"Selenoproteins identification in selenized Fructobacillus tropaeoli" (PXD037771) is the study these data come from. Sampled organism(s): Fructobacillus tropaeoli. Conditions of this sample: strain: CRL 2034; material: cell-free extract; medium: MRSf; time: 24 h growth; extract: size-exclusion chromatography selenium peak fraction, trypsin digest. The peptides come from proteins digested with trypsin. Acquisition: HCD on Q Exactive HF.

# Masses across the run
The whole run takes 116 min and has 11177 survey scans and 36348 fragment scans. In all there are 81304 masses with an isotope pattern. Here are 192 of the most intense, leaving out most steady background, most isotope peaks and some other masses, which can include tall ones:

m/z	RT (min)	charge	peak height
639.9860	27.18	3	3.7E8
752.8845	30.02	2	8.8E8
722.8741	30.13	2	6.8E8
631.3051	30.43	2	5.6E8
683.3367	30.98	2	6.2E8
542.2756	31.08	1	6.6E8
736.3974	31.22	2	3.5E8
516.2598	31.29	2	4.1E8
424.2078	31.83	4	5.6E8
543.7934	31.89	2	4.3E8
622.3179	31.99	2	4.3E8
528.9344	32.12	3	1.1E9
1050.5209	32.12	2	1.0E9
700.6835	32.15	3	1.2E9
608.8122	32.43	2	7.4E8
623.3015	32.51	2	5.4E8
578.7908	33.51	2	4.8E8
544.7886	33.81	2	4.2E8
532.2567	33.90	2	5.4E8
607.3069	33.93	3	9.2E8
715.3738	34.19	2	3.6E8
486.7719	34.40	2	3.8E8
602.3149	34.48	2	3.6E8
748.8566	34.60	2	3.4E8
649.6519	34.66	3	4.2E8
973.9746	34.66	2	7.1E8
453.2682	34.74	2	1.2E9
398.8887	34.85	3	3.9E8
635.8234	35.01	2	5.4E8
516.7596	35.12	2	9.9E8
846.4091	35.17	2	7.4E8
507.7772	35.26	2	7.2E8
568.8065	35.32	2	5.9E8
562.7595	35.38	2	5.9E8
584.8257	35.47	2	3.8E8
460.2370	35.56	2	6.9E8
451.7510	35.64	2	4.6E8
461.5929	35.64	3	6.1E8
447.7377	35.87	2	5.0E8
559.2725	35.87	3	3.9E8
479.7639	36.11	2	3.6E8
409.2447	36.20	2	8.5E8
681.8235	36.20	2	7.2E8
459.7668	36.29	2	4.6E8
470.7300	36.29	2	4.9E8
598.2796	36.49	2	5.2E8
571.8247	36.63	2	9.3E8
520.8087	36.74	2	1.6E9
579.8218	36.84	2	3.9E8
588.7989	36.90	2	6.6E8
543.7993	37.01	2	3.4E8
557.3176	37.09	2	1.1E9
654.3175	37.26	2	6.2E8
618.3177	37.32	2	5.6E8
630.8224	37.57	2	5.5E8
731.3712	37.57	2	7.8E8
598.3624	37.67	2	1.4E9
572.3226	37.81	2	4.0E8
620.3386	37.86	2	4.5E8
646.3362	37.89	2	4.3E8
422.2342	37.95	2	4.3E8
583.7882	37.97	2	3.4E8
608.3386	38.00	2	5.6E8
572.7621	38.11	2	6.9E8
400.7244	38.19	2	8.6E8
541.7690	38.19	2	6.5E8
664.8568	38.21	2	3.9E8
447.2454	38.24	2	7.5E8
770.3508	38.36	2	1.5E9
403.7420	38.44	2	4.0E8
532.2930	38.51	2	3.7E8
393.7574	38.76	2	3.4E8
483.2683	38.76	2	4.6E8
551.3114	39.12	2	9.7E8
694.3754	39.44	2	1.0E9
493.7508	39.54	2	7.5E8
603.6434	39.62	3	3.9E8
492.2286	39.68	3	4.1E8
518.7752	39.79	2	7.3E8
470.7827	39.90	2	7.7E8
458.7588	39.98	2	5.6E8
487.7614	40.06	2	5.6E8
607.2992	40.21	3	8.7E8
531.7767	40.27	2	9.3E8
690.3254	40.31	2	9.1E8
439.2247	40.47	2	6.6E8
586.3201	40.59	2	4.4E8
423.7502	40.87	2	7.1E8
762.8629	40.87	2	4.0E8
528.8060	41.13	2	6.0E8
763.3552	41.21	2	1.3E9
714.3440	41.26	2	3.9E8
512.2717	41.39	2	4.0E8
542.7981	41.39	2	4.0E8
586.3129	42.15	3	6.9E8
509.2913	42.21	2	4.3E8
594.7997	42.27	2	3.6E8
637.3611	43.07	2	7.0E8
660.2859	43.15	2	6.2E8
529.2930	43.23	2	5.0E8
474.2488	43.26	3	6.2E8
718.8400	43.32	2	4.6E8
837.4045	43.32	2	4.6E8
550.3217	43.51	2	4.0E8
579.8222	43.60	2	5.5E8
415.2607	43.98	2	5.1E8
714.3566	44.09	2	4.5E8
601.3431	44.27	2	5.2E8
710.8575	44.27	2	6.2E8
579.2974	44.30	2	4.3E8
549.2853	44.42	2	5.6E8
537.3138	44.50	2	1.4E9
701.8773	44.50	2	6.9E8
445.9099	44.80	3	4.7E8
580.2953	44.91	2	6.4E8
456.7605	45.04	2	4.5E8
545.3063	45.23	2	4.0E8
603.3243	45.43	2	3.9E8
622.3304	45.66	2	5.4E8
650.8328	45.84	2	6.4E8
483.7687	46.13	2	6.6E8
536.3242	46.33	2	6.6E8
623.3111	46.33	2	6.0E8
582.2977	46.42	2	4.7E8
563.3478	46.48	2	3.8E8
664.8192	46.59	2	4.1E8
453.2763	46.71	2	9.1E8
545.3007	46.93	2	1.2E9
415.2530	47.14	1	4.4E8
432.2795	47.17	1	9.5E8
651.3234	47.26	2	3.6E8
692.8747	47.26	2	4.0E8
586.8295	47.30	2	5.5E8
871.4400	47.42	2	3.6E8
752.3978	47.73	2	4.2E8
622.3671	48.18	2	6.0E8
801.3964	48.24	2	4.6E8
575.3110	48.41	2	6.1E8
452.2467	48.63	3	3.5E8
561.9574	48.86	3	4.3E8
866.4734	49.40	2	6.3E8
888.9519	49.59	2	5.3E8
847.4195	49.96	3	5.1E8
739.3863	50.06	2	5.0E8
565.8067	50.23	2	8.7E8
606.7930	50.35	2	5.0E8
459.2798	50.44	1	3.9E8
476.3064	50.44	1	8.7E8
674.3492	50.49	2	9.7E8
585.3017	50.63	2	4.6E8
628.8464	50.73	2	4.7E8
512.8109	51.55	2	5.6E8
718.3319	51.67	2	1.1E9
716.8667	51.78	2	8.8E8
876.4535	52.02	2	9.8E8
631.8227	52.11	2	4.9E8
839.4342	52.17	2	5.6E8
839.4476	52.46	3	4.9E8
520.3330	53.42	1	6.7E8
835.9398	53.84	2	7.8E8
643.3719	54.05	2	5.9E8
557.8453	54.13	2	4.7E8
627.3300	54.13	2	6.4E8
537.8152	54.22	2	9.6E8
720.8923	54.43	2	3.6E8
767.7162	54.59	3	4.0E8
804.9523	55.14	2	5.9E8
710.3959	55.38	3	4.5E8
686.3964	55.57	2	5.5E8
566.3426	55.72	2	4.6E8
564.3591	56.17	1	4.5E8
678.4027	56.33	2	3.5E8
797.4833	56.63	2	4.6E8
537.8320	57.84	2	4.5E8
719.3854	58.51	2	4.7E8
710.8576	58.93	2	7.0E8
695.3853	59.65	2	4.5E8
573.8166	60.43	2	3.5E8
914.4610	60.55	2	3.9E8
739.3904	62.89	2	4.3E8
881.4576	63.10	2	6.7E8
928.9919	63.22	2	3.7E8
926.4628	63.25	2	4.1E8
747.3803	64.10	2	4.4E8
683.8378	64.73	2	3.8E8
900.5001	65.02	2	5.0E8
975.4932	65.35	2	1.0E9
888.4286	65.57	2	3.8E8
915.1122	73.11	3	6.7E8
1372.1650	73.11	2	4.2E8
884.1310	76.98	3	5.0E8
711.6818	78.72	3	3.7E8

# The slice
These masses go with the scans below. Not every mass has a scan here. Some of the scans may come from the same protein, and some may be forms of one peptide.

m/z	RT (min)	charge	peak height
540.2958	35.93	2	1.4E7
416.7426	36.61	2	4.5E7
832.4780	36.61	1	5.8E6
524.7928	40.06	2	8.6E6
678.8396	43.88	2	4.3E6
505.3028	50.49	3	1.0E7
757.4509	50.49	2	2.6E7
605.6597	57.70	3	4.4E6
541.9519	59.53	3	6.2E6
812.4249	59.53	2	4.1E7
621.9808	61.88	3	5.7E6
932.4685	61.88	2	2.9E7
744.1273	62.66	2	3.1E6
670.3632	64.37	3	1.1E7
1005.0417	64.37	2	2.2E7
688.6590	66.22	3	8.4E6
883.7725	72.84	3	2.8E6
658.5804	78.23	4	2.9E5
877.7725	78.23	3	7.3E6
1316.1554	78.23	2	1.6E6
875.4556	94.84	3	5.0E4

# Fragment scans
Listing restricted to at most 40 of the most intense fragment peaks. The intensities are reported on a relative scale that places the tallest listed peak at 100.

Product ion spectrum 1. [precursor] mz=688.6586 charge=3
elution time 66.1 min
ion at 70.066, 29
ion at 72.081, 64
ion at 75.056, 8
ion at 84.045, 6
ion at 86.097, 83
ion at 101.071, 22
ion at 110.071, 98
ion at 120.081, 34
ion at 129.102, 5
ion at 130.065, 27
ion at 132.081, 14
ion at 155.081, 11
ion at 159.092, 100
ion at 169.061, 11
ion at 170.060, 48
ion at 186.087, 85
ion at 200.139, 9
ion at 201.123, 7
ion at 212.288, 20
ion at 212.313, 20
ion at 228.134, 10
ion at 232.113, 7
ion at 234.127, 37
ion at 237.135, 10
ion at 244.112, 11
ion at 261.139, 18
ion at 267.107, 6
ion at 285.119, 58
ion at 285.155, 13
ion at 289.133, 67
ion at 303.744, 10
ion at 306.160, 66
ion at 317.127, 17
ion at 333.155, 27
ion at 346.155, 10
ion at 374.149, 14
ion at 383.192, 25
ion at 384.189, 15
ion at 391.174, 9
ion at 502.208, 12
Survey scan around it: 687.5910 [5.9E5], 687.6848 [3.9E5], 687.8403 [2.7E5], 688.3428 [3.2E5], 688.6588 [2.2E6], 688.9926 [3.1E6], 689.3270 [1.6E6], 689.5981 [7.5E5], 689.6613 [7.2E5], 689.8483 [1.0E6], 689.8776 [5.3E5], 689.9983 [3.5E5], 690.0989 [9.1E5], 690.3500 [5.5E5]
Shortlist:
* WFGQVPGLDWHDLEVHE	60%
From: Periplasmic component/domain (HisJ) (R53137_KAKDMLNK_00897, A0ABM9MVD7), if the peptide is right
Marked peaks: W immonium 159.09; H immonium 110.07; internal GQ 186.09; L/I immonium 86.10; a2 306.16; V immonium 72.08; y2 285.12; F immonium 120.08; P immonium 70.07; internal FGQ 333.16; internal PGLD 383.19; Q immonium 101.07; y3 384.19; internal GQV 285.16; b4-NH3 502.21; internal PG 155.08; internal VH 237.14; internal QV 228.13; internal QV-CO 200.14; b3 391.17; y2-H2O 267.11; E-H2O immonium 84.05

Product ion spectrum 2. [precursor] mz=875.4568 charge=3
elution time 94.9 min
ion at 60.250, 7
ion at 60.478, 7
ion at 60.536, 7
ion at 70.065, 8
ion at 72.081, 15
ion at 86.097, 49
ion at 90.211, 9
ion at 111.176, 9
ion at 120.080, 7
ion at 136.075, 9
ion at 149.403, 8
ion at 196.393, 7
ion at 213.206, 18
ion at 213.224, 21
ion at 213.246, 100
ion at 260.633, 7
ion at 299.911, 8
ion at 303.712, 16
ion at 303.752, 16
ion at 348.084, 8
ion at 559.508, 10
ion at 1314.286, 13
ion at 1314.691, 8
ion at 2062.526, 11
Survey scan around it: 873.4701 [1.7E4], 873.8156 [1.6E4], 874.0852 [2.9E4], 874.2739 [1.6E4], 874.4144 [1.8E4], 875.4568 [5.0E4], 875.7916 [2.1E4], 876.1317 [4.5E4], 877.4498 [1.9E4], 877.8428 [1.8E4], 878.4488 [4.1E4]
Shortlist: not identified

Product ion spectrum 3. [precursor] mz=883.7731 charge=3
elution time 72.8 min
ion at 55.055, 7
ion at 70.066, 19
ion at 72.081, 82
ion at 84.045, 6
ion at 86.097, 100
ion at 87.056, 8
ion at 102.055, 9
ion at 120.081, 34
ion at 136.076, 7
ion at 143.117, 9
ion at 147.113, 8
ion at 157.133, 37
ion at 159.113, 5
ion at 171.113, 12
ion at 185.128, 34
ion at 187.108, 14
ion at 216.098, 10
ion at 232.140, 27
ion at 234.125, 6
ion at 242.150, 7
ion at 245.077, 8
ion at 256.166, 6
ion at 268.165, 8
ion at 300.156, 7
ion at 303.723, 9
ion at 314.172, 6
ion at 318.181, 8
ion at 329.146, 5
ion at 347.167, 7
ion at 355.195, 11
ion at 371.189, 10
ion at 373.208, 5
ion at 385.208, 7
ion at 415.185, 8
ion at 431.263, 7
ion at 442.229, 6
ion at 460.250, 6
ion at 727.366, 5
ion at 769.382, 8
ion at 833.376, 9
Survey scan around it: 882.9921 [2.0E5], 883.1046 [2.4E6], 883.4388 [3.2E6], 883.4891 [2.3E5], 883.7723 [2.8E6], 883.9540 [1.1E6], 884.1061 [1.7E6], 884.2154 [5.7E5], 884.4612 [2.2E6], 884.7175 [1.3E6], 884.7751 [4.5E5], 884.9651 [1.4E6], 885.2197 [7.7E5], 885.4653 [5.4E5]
Shortlist:
* ALADAGLDVIGIEDVTNFPEM(ox)LDGR selected as M+2	90%
From: Bifunctional purine biosynthesis protein PurH (purH, A0A3F3H2U7)
Marked peaks: L/I immonium 86.10; V immonium 72.08; a2 157.13; F immonium 120.08; b2 185.13; y2 232.14; P immonium 70.07; internal GL 171.11; internal TN 216.10; b4 371.19; internal GL-CO 143.12; y7 833.38; E immonium 102.06; N immonium 87.06; y7-CH4SO 769.38; internal GIED 415.19; internal ED 245.08; internal GLDV 385.21; internal AGL 242.15; internal LAD 300.16; y3 347.17; b3 256.17; E-H2O immonium 84.05; y4 460.25; b5 442.23; b8 727.37

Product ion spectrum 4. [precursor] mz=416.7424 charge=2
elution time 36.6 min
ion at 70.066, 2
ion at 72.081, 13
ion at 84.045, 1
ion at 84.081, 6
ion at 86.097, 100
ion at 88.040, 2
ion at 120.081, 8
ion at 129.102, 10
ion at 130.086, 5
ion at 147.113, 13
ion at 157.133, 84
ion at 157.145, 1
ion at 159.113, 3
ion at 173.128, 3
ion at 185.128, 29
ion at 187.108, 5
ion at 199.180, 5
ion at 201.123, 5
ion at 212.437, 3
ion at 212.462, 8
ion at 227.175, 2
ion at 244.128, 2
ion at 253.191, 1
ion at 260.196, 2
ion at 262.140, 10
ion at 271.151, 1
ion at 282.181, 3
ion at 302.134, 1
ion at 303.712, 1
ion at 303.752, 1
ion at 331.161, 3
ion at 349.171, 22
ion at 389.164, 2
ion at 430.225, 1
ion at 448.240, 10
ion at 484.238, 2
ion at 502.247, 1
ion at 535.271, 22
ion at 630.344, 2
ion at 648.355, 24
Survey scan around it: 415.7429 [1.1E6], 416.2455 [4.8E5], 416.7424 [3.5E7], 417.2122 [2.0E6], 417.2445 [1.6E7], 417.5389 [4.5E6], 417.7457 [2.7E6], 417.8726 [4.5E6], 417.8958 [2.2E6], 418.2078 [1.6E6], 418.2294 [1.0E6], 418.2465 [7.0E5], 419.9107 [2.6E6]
Shortlist:
* ALLSVSDK	99%
From: Bifunctional purine biosynthesis protein PurH (purH, A0A3F3H2U7)
Marked peaks: L/I immonium 86.10; a2 157.13; b2 185.13; y6 648.36; y3 349.17; y5 535.27; V immonium 72.08; y1 147.11; y4 448.24; y1-H2O 129.10; y2 262.14; K-NH3 immonium 84.08; internal SV 187.11; internal LL-CO 199.18; internal LS 201.12; y1-NH3 130.09; internal SV-CO 159.11; y3-H2O 331.16; internal LS-CO 173.13; D immonium 88.04; y6-H2O 630.34; internal SVSD 389.16; y2-H2O 244.13; internal LL 227.18; y4-H2O 430.23; internal VSD 302.13

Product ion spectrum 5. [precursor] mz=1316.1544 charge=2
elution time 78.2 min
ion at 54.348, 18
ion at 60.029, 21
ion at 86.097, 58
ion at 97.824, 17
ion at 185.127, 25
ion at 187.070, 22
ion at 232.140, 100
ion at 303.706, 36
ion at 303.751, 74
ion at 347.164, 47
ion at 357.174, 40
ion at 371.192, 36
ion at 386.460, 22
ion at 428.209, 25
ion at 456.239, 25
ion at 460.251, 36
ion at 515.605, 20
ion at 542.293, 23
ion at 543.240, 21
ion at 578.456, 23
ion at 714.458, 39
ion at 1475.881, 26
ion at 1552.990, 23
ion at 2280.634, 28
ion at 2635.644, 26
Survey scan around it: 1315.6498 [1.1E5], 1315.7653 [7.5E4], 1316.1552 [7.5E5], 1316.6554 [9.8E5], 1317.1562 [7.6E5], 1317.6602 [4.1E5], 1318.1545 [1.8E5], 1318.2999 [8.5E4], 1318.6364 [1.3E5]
Shortlist:
* ALADAGLDVIGIEDVTNFPEMLDGR	60%
From: Bifunctional purine biosynthesis protein PurH (purH, A0A3F3H2U7), if the peptide is right
Marked peaks: y2 232.14; L/I immonium 86.10; y3 347.16; internal DAGL 357.17; b4 371.19; y4 460.25; b2 185.13

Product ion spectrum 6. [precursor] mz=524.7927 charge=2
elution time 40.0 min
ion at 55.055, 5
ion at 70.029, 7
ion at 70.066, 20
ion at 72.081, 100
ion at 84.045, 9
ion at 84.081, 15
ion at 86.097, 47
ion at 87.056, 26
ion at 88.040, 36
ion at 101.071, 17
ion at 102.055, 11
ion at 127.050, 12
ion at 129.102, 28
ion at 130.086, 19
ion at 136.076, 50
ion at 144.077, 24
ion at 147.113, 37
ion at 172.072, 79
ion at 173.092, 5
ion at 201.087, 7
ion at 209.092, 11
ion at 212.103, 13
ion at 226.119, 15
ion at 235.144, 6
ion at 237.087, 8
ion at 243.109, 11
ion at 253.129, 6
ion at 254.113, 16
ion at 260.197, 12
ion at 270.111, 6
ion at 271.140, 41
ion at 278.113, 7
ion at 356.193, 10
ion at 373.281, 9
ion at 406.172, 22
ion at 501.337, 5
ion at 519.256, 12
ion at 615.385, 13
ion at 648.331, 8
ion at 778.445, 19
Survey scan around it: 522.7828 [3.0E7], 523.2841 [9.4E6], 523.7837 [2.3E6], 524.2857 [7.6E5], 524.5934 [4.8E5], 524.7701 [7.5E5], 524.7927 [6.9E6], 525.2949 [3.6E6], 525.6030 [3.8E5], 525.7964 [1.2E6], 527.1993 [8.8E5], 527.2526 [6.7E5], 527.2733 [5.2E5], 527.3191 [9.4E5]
Shortlist:
* NGVYNQLIK	99%
From: Periplasmic component/domain (HisJ) (R53137_KAKDMLNK_00897, A0ABM9MVD7)
Marked peaks: V immonium 72.08; b2 172.07; Y immonium 136.08; L/I immonium 86.10; b3 271.14; y1 147.11; y1-H2O 129.10; a1 87.06; a2 144.08; internal YNQ 406.17; y6 778.45; y1-NH3 130.09; Q immonium 101.07; b3-NH3 254.11; K-NH3 immonium 84.08; y5 615.39; internal YNQL 519.26; y2 260.20; internal NQ 243.11; internal NQL 356.19; y3 373.28; Q-NH3 immonium 84.05; internal YN 278.11; b3-H2O 253.13; y4 501.34

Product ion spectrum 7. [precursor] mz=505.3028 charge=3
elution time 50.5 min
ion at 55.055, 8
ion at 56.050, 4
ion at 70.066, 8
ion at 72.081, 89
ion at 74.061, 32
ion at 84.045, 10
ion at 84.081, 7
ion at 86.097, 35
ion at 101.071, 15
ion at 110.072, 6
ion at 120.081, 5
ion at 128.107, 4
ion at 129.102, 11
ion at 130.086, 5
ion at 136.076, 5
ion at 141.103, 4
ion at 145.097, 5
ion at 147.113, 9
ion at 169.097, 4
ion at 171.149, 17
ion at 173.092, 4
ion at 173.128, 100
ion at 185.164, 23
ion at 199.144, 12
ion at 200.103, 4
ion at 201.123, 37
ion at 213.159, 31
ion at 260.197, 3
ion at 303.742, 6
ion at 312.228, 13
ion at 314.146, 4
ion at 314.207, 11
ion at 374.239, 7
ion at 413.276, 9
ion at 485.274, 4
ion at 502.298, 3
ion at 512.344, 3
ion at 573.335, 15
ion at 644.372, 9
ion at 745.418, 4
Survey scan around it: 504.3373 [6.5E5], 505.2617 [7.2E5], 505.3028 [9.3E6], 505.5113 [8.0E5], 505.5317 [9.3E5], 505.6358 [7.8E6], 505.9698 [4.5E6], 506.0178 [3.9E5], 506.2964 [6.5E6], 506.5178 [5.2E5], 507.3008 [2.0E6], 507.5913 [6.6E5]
Shortlist:
* TVLVVVGTTAAQNIK	99%
From: Periplasmic component/domain (HisJ) (R53137_KAKDMLNK_00897, A0ABM9MVD7)
Marked peaks: a2 173.13; V immonium 72.08; b2 201.12; L/I immonium 86.10; y1(2+) 74.06; internal VL 213.16; internal VL-CO 185.16; internal VV-CO 171.15; y5 573.34; Q immonium 101.07; internal VLV 312.23; internal VV 199.14; b3 314.21; y1-H2O 129.10; Q-NH3 immonium 84.05; y1 147.11; b4 413.28; y6 644.37; y3 374.24; K-NH3 immonium 84.08; y1-NH3 130.09; internal TA-CO 145.10; internal TA 173.09; internal AQN 314.15; internal AQ 200.10; y7 745.42; y4-NH3 485.27; y4 502.30; b5 512.34; y2 260.20

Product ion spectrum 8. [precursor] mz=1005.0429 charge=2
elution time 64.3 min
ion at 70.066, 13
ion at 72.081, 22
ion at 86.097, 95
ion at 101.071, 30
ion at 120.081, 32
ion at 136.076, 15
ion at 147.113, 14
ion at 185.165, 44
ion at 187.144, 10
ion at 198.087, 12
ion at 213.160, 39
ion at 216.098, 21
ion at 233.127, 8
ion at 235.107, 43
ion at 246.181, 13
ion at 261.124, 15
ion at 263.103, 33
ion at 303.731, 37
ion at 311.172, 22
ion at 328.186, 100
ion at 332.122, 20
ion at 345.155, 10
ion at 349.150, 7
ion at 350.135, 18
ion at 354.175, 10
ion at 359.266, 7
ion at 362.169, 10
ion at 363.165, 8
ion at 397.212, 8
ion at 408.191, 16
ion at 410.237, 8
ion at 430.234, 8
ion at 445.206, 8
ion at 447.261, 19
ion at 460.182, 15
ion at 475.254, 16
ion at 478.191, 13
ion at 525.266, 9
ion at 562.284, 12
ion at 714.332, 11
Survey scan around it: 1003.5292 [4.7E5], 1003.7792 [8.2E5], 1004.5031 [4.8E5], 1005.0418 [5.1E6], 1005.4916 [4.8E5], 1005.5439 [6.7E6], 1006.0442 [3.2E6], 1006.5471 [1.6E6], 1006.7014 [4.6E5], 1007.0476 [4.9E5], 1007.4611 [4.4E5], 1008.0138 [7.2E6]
Shortlist:
* IVDFSQPYFPAGQSLLVK	90%
From: Periplasmic component/domain (HisJ) (R53137_KAKDMLNK_00897, A0ABM9MVD7)
Marked peaks: b3 328.19; L/I immonium 86.10; a2 185.17; internal FS 235.11; b2 213.16; internal DF 263.10; F immonium 120.08; Q immonium 101.07; V immonium 72.08; internal SQ 216.10; internal DFS-H2O 332.12; a4 447.26; internal DFS 350.14; internal PYF 408.19; b4 475.25; internal PY 261.12; Y immonium 136.08; y1 147.11; internal DFSQ 478.19; y2 246.18; P immonium 70.07; internal SQ-H2O 198.09; b5 562.28; internal PAGQ 354.18; internal FSQ-H2O 345.16; internal VDF 362.17; internal FSQ 363.17; internal PY-CO 233.13; y3 359.27

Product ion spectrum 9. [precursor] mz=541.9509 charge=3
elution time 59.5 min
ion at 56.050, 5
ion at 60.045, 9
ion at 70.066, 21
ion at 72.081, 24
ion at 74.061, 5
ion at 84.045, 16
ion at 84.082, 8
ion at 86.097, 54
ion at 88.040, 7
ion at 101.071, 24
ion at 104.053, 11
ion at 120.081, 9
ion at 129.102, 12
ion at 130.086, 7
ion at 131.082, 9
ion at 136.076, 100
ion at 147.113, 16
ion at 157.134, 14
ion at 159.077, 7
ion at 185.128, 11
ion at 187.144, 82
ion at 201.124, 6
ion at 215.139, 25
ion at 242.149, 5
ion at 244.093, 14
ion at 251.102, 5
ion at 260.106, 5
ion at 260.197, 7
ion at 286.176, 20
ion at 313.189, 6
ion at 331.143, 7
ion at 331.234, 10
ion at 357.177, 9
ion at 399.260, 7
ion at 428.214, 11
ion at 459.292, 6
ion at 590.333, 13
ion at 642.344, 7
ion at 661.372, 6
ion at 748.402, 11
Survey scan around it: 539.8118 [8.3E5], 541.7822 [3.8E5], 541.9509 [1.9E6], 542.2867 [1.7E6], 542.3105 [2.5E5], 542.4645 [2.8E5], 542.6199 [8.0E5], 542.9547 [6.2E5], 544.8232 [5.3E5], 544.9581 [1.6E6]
Shortlist:
* TIALQDYASAMQALK	99%
From: Periplasmic component/domain (HisJ) (R53137_KAKDMLNK_00897, A0ABM9MVD7)
Marked peaks: Y immonium 136.08; a2 187.14; L/I immonium 86.10; b2 215.14; Q immonium 101.07; b3 286.18; Q-NH3 immonium 84.05; y1 147.11; internal QD 244.09; internal IA-CO 157.13; y5 590.33; y1-H2O 129.10; M immonium 104.05; internal ALQD 428.21; y7 748.40; internal IA 185.13; y3 331.23; internal AS-CO 131.08; S immonium 60.05; internal LQD 357.18; K-NH3 immonium 84.08; D immonium 88.04; internal AMQ 331.14; internal AS 159.08; b6 642.34; b4 399.26; y2 260.20; y1-NH3 130.09; y4 459.29; internal ALQ 313.19; y6 661.37; internal LQ 242.15; internal MQ 260.11; y1(2+) 74.06

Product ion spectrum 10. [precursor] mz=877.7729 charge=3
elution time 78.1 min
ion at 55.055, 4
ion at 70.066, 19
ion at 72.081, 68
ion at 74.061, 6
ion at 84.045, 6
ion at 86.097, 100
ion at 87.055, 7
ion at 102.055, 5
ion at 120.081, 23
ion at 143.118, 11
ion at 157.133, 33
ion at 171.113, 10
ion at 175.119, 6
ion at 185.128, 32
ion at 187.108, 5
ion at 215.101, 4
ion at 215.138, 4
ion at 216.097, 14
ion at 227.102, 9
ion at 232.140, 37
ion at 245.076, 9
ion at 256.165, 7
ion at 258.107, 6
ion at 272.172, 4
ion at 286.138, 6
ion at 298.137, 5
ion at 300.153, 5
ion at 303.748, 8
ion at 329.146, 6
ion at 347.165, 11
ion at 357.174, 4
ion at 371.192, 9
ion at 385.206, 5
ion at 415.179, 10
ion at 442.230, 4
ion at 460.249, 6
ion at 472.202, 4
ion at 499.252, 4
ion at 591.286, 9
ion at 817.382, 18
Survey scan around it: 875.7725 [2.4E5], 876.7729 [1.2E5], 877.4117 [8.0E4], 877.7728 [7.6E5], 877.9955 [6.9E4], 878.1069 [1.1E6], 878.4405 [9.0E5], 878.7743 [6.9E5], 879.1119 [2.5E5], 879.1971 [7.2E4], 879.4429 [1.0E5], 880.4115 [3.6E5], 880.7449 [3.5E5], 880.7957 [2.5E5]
Shortlist:
* ALADAGLDVIGIEDVTNFPEMLDGR	90%
From: Bifunctional purine biosynthesis protein PurH (purH, A0A3F3H2U7)
Marked peaks: L/I immonium 86.10; V immonium 72.08; y2 232.14; a2 157.13; b2 185.13; F immonium 120.08; P immonium 70.07; y7 817.38; internal TN 216.10; internal GL-CO 143.12; y3 347.17; internal GL 171.11; internal GIED 415.18; y5 591.29; b4 371.19; internal PE 227.10; internal ED 245.08; N immonium 87.06; b3 256.17; y4 460.25; E-H2O immonium 84.05; internal GLD 286.14; internal ADA 258.11; y1 175.12; T immonium 74.06; internal LAD 300.15; E immonium 102.06; internal GLDV 385.21; internal DV-CO 187.11; internal DAGL 357.17; b5 442.23; internal DV 215.10; b6 499.25

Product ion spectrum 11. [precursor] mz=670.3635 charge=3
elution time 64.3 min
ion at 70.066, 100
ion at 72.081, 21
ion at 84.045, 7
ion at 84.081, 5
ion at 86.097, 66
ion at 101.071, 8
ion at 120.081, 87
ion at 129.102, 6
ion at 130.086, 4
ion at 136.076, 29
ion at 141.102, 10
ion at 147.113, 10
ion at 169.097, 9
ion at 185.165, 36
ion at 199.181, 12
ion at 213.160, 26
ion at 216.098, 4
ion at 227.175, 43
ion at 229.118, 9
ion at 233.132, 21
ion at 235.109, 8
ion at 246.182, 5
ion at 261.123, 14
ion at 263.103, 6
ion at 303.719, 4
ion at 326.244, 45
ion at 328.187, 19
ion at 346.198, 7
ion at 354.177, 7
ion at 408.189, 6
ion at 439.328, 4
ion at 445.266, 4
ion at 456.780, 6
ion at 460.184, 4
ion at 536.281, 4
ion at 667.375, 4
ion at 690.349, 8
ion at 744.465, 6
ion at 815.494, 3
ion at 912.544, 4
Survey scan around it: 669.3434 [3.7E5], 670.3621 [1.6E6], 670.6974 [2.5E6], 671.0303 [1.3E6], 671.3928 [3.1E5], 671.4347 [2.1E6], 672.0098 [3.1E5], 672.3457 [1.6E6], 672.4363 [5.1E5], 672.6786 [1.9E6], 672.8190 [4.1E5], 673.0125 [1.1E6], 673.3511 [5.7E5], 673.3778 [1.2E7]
The same neutral mass as scan 8, in a different charge state and at about the same time. Shared peaks include that scan's b2, b3, y1 and y2.
Shortlist:
* IVDFSQPYFPAGQSLLVK	90%
From: Periplasmic component/domain (HisJ) (R53137_KAKDMLNK_00897, A0ABM9MVD7)
Marked peaks: P immonium 70.07; F immonium 120.08; L/I immonium 86.10; internal LLV 326.24; internal LL 227.18; a2 185.17; Y immonium 136.08; b2 213.16; V immonium 72.08; b3 328.19; internal PY 261.12; internal LL-CO 199.18; internal PA-CO 141.10; y1 147.11; internal PA 169.10; internal FS 235.11; Q immonium 101.07; b6 690.35; internal PAGQ 354.18; Q-NH3 immonium 84.05; internal DF 263.10; y7 744.47; internal PYF 408.19; y1-H2O 129.10; y9(2+) 456.78; K-NH3 immonium 84.08; y2 246.18; y9 912.54; internal SQ 216.10; y1-NH3 130.09; y8 815.49

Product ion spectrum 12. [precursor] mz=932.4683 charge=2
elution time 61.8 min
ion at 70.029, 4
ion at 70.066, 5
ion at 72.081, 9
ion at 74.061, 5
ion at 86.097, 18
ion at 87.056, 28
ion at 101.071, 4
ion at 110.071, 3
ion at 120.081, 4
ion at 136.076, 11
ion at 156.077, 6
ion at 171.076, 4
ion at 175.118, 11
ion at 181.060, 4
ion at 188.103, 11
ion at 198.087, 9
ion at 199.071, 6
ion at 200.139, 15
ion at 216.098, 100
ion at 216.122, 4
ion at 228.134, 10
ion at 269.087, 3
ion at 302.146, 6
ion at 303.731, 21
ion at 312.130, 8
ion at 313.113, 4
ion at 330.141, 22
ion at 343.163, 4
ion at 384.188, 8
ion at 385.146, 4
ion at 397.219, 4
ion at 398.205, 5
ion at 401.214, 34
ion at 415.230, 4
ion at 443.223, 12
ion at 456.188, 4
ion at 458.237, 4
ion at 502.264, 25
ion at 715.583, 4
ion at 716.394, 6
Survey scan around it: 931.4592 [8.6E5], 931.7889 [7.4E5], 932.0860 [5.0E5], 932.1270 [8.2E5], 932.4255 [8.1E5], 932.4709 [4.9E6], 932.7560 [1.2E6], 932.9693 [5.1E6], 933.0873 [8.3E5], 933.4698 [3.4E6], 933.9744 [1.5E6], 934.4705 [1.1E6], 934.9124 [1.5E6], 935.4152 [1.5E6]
Shortlist:
* NTNIDGVFGVMTITPER	90%
From: Periplasmic component/domain (HisJ) (R53137_KAKDMLNK_00897, A0ABM9MVD7)
Marked peaks: b2 216.10; y3 401.21; a1 87.06; y4 502.26; b3 330.14; L/I immonium 86.10; internal NI-CO 200.14; b4 443.22; a2 188.10; y1 175.12; internal NI 228.13; b2-H2O 198.09; V immonium 72.08; b3-H2O 312.13; y3-NH3 384.19; y6 716.39; b2-NH3 199.07; a3 302.15; P immonium 70.07; T immonium 74.06; b3-NH3 313.11; a4 415.23; F immonium 120.08; internal NID 343.16

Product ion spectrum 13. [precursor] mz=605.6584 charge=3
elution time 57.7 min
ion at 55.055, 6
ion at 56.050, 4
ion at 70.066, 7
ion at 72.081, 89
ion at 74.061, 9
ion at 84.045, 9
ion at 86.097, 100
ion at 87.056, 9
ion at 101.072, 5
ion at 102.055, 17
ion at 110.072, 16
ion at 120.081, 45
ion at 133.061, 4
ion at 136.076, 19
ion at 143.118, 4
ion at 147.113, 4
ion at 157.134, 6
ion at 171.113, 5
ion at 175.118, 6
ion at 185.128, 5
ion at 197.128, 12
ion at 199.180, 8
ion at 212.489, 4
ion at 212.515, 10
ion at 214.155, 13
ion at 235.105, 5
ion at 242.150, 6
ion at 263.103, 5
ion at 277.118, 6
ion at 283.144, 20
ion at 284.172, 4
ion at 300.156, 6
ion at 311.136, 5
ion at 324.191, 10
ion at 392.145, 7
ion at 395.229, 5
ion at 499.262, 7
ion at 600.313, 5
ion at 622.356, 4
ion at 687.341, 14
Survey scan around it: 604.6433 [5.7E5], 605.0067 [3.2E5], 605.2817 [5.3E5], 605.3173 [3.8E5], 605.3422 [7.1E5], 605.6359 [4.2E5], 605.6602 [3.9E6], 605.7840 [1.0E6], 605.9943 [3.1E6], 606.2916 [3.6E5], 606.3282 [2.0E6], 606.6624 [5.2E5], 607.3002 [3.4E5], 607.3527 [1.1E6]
Shortlist:
* QLVALDFELVSTGGTHK	90%
From: Bifunctional purine biosynthesis protein PurH (purH, A0A3F3H2U7)
Marked peaks: L/I immonium 86.10; V immonium 72.08; F immonium 120.08; E immonium 102.06; H immonium 110.07; y7 687.34; a2 214.16; b3-NH3 324.19; y1(2+) 74.06; E-H2O immonium 84.05; y5 499.26; internal DFE 392.15; b2 242.15; internal FE 277.12; internal AL-CO 157.13; internal ALD 300.16; internal VA 171.11; b4-NH3 395.23; internal AL 185.13; internal DF 263.10; y6 600.31; a1 101.07; y2 284.17; y1 147.11; b6-H2O 622.36; internal VA-CO 143.12

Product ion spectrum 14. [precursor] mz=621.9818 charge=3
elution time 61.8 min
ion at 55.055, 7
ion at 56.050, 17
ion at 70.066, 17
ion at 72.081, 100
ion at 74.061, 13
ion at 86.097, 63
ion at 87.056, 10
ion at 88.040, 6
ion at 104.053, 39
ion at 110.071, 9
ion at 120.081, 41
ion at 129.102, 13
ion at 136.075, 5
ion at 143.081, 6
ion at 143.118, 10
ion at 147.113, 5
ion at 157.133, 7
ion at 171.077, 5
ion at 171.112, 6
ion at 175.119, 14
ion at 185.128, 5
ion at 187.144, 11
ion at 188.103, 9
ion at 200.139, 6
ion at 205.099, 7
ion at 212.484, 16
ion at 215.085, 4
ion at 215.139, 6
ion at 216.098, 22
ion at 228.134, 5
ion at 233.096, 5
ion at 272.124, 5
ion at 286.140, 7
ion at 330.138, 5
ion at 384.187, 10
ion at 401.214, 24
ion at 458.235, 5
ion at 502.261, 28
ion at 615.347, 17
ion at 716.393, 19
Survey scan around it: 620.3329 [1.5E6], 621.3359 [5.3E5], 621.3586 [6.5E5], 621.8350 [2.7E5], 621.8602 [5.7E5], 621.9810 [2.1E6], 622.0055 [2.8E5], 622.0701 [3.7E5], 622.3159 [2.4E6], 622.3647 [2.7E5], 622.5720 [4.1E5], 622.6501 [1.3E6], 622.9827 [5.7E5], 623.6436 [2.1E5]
Same neutral mass as scan 12, at another charge and at about the same time. The peaks in common include scan 12's b2, b3, y1, y3, y4 and y6.
Shortlist:
* NTNIDGVFGVMTITPER	90%
From: Periplasmic component/domain (HisJ) (R53137_KAKDMLNK_00897, A0ABM9MVD7)
Marked peaks: V immonium 72.08; L/I immonium 86.10; F immonium 120.08; M immonium 104.05; y4 502.26; y3 401.21; b2 216.10; y6 716.39; P immonium 70.07; y5 615.35; y1 175.12; T immonium 74.06; internal TI-CO 187.14; y3-NH3 384.19; a1 87.06; a2 188.10; internal FG 205.10; internal IDG 286.14; D immonium 88.04; internal TI 215.14; internal NI-CO 200.14; internal MT 233.10; b3 330.14; internal DGV 272.12; internal NI 228.13; internal MT-H2O 215.09

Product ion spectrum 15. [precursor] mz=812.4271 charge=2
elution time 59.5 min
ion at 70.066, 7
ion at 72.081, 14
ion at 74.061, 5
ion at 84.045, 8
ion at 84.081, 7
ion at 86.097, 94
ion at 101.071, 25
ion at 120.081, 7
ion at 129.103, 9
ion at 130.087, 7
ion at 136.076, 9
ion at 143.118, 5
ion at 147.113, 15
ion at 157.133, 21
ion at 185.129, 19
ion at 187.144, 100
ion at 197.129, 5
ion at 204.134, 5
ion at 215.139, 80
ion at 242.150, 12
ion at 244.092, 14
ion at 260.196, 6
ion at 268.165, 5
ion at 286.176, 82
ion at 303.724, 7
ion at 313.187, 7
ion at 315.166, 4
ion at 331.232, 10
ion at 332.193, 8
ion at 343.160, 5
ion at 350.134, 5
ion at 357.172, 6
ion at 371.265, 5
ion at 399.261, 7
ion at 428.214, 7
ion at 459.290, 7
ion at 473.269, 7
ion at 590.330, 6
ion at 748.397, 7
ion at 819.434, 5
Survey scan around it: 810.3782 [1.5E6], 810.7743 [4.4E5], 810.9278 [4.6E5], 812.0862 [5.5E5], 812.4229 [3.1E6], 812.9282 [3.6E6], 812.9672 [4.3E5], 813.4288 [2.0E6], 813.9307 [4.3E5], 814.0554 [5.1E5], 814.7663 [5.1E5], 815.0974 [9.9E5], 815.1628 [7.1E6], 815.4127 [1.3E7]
The same neutral mass as scan 9, at another charge and at about the same time. Shared peaks include that scan's b3, b4, y1, y2, y3, y4, y5 and y7.
Shortlist:
* TIALQDYASAMQALK	99%
From: Periplasmic component/domain (HisJ) (R53137_KAKDMLNK_00897, A0ABM9MVD7)
Marked peaks: a2 187.14; L/I immonium 86.10; b3 286.18; b2 215.14; Q immonium 101.07; internal IA-CO 157.13; internal IA 185.13; y1 147.11; internal QD 244.09; internal LQ 242.15; y3 331.23; Y immonium 136.08; y1-H2O 129.10; Q-NH3 immonium 84.05; y4 459.29; internal ALQ 313.19; internal ALQD 428.21; K-NH3 immonium 84.08; y1-NH3 130.09; b4 399.26; y7 748.40; y5 590.33; y2 260.20; internal DYA 350.13; y8 819.43; b3-H2O 268.17; b2-H2O 197.13; a1 74.06; a4 371.27

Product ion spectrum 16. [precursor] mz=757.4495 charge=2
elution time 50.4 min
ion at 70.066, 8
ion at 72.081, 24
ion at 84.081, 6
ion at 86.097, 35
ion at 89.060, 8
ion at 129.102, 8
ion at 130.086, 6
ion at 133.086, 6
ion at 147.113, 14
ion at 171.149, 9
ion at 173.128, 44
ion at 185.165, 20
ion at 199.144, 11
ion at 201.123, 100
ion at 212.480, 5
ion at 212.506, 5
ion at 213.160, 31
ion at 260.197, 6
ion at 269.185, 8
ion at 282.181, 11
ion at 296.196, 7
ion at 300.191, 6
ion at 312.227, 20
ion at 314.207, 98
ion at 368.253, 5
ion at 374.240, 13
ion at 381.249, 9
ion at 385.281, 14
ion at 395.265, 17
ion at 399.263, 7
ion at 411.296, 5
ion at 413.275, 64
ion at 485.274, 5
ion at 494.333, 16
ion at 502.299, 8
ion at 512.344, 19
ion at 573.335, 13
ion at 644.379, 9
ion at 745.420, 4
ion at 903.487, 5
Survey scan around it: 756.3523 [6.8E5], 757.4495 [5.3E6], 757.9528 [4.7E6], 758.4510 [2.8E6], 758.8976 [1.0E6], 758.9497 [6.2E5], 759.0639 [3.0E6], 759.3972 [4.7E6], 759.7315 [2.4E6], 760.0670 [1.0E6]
The same neutral mass as scan 7, at another charge and at about the same time. Shared peaks include that scan's b5, y1, y2, y3, y4, y5, y6 and y7.
Shortlist:
* TVLVVVGTTAAQNIK	99%
From: Periplasmic component/domain (HisJ) (R53137_KAKDMLNK_00897, A0ABM9MVD7)
Marked peaks: b2 201.12; b3 314.21; b4 413.28; a2 173.13; L/I immonium 86.10; internal VL 213.16; V immonium 72.08; internal VL-CO 185.17; internal VLV 312.23; b5 512.34; b4-H2O 395.27; b5-H2O 494.33; a4 385.28; y1 147.11; y5 573.34; y3 374.24; internal VV 199.14; internal VV-CO 171.15; y6 644.38; y4 502.30; y1-H2O 129.10; b3-H2O 296.20; y2 260.20; y1-NH3 130.09; K-NH3 immonium 84.08; y9 903.49; internal VLVV 411.30; y4-NH3 485.27; y7 745.42

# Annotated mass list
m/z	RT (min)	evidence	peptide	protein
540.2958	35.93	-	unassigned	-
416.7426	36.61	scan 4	ALLSVSDK	purH
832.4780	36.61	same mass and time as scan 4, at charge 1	ALLSVSDK	purH
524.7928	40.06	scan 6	NGVYNQLIK	Periplasmic component/domain (HisJ) (A0ABM9MVD7)
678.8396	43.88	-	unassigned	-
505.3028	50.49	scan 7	TVLVVVGTTAAQNIK	Periplasmic component/domain (HisJ) (A0ABM9MVD7)
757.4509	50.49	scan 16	TVLVVVGTTAAQNIK	Periplasmic component/domain (HisJ) (A0ABM9MVD7)
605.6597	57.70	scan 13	QLVALDFELVSTGGTHK	purH
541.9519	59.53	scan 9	TIALQDYASAMQALK	Periplasmic component/domain (HisJ) (A0ABM9MVD7)
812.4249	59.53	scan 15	TIALQDYASAMQALK	Periplasmic component/domain (HisJ) (A0ABM9MVD7)
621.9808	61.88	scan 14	NTNIDGVFGVMTITPER	Periplasmic component/domain (HisJ) (A0ABM9MVD7)
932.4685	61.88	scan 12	NTNIDGVFGVMTITPER	Periplasmic component/domain (HisJ) (A0ABM9MVD7)
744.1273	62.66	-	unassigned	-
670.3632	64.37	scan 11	IVDFSQPYFPAGQSLLVK	Periplasmic component/domain (HisJ) (A0ABM9MVD7)
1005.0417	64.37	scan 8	IVDFSQPYFPAGQSLLVK	Periplasmic component/domain (HisJ) (A0ABM9MVD7)
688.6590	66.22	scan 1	WFGQVPGLDWHDLEVHE (uncertain)	Periplasmic component/domain (HisJ) (A0ABM9MVD7), if the peptide is right
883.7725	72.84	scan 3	ALADAGLDVIGIEDVTNFPEM(ox)LDGR selected as M+2	purH
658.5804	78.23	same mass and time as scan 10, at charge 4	ALADAGLDVIGIEDVTNFPEMLDGR	purH
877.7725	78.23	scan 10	ALADAGLDVIGIEDVTNFPEMLDGR	purH
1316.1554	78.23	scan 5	ALADAGLDVIGIEDVTNFPEMLDGR (uncertain)	purH, if the peptide is right
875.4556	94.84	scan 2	unassigned	-

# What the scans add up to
- Scans 3, 4, 10 and 13: 3 peptides of Bifunctional purine biosynthesis protein PurH (purH, A0A3F3H2U7). These scans cover residues 4-11 and 20-61 of its 508 residues. Scan 5 may belong here too.
- Scans 6, 7, 8, 9, 11, 12, 14, 15 and 16: 5 peptides of Periplasmic component/domain (HisJ) (R53137_KAKDMLNK_00897, A0ABM9MVD7). These scans cover residues 113-129, 132-149, 166-180, 188-202 and 263-271 of its 289 residues. Scan 1 may belong here too.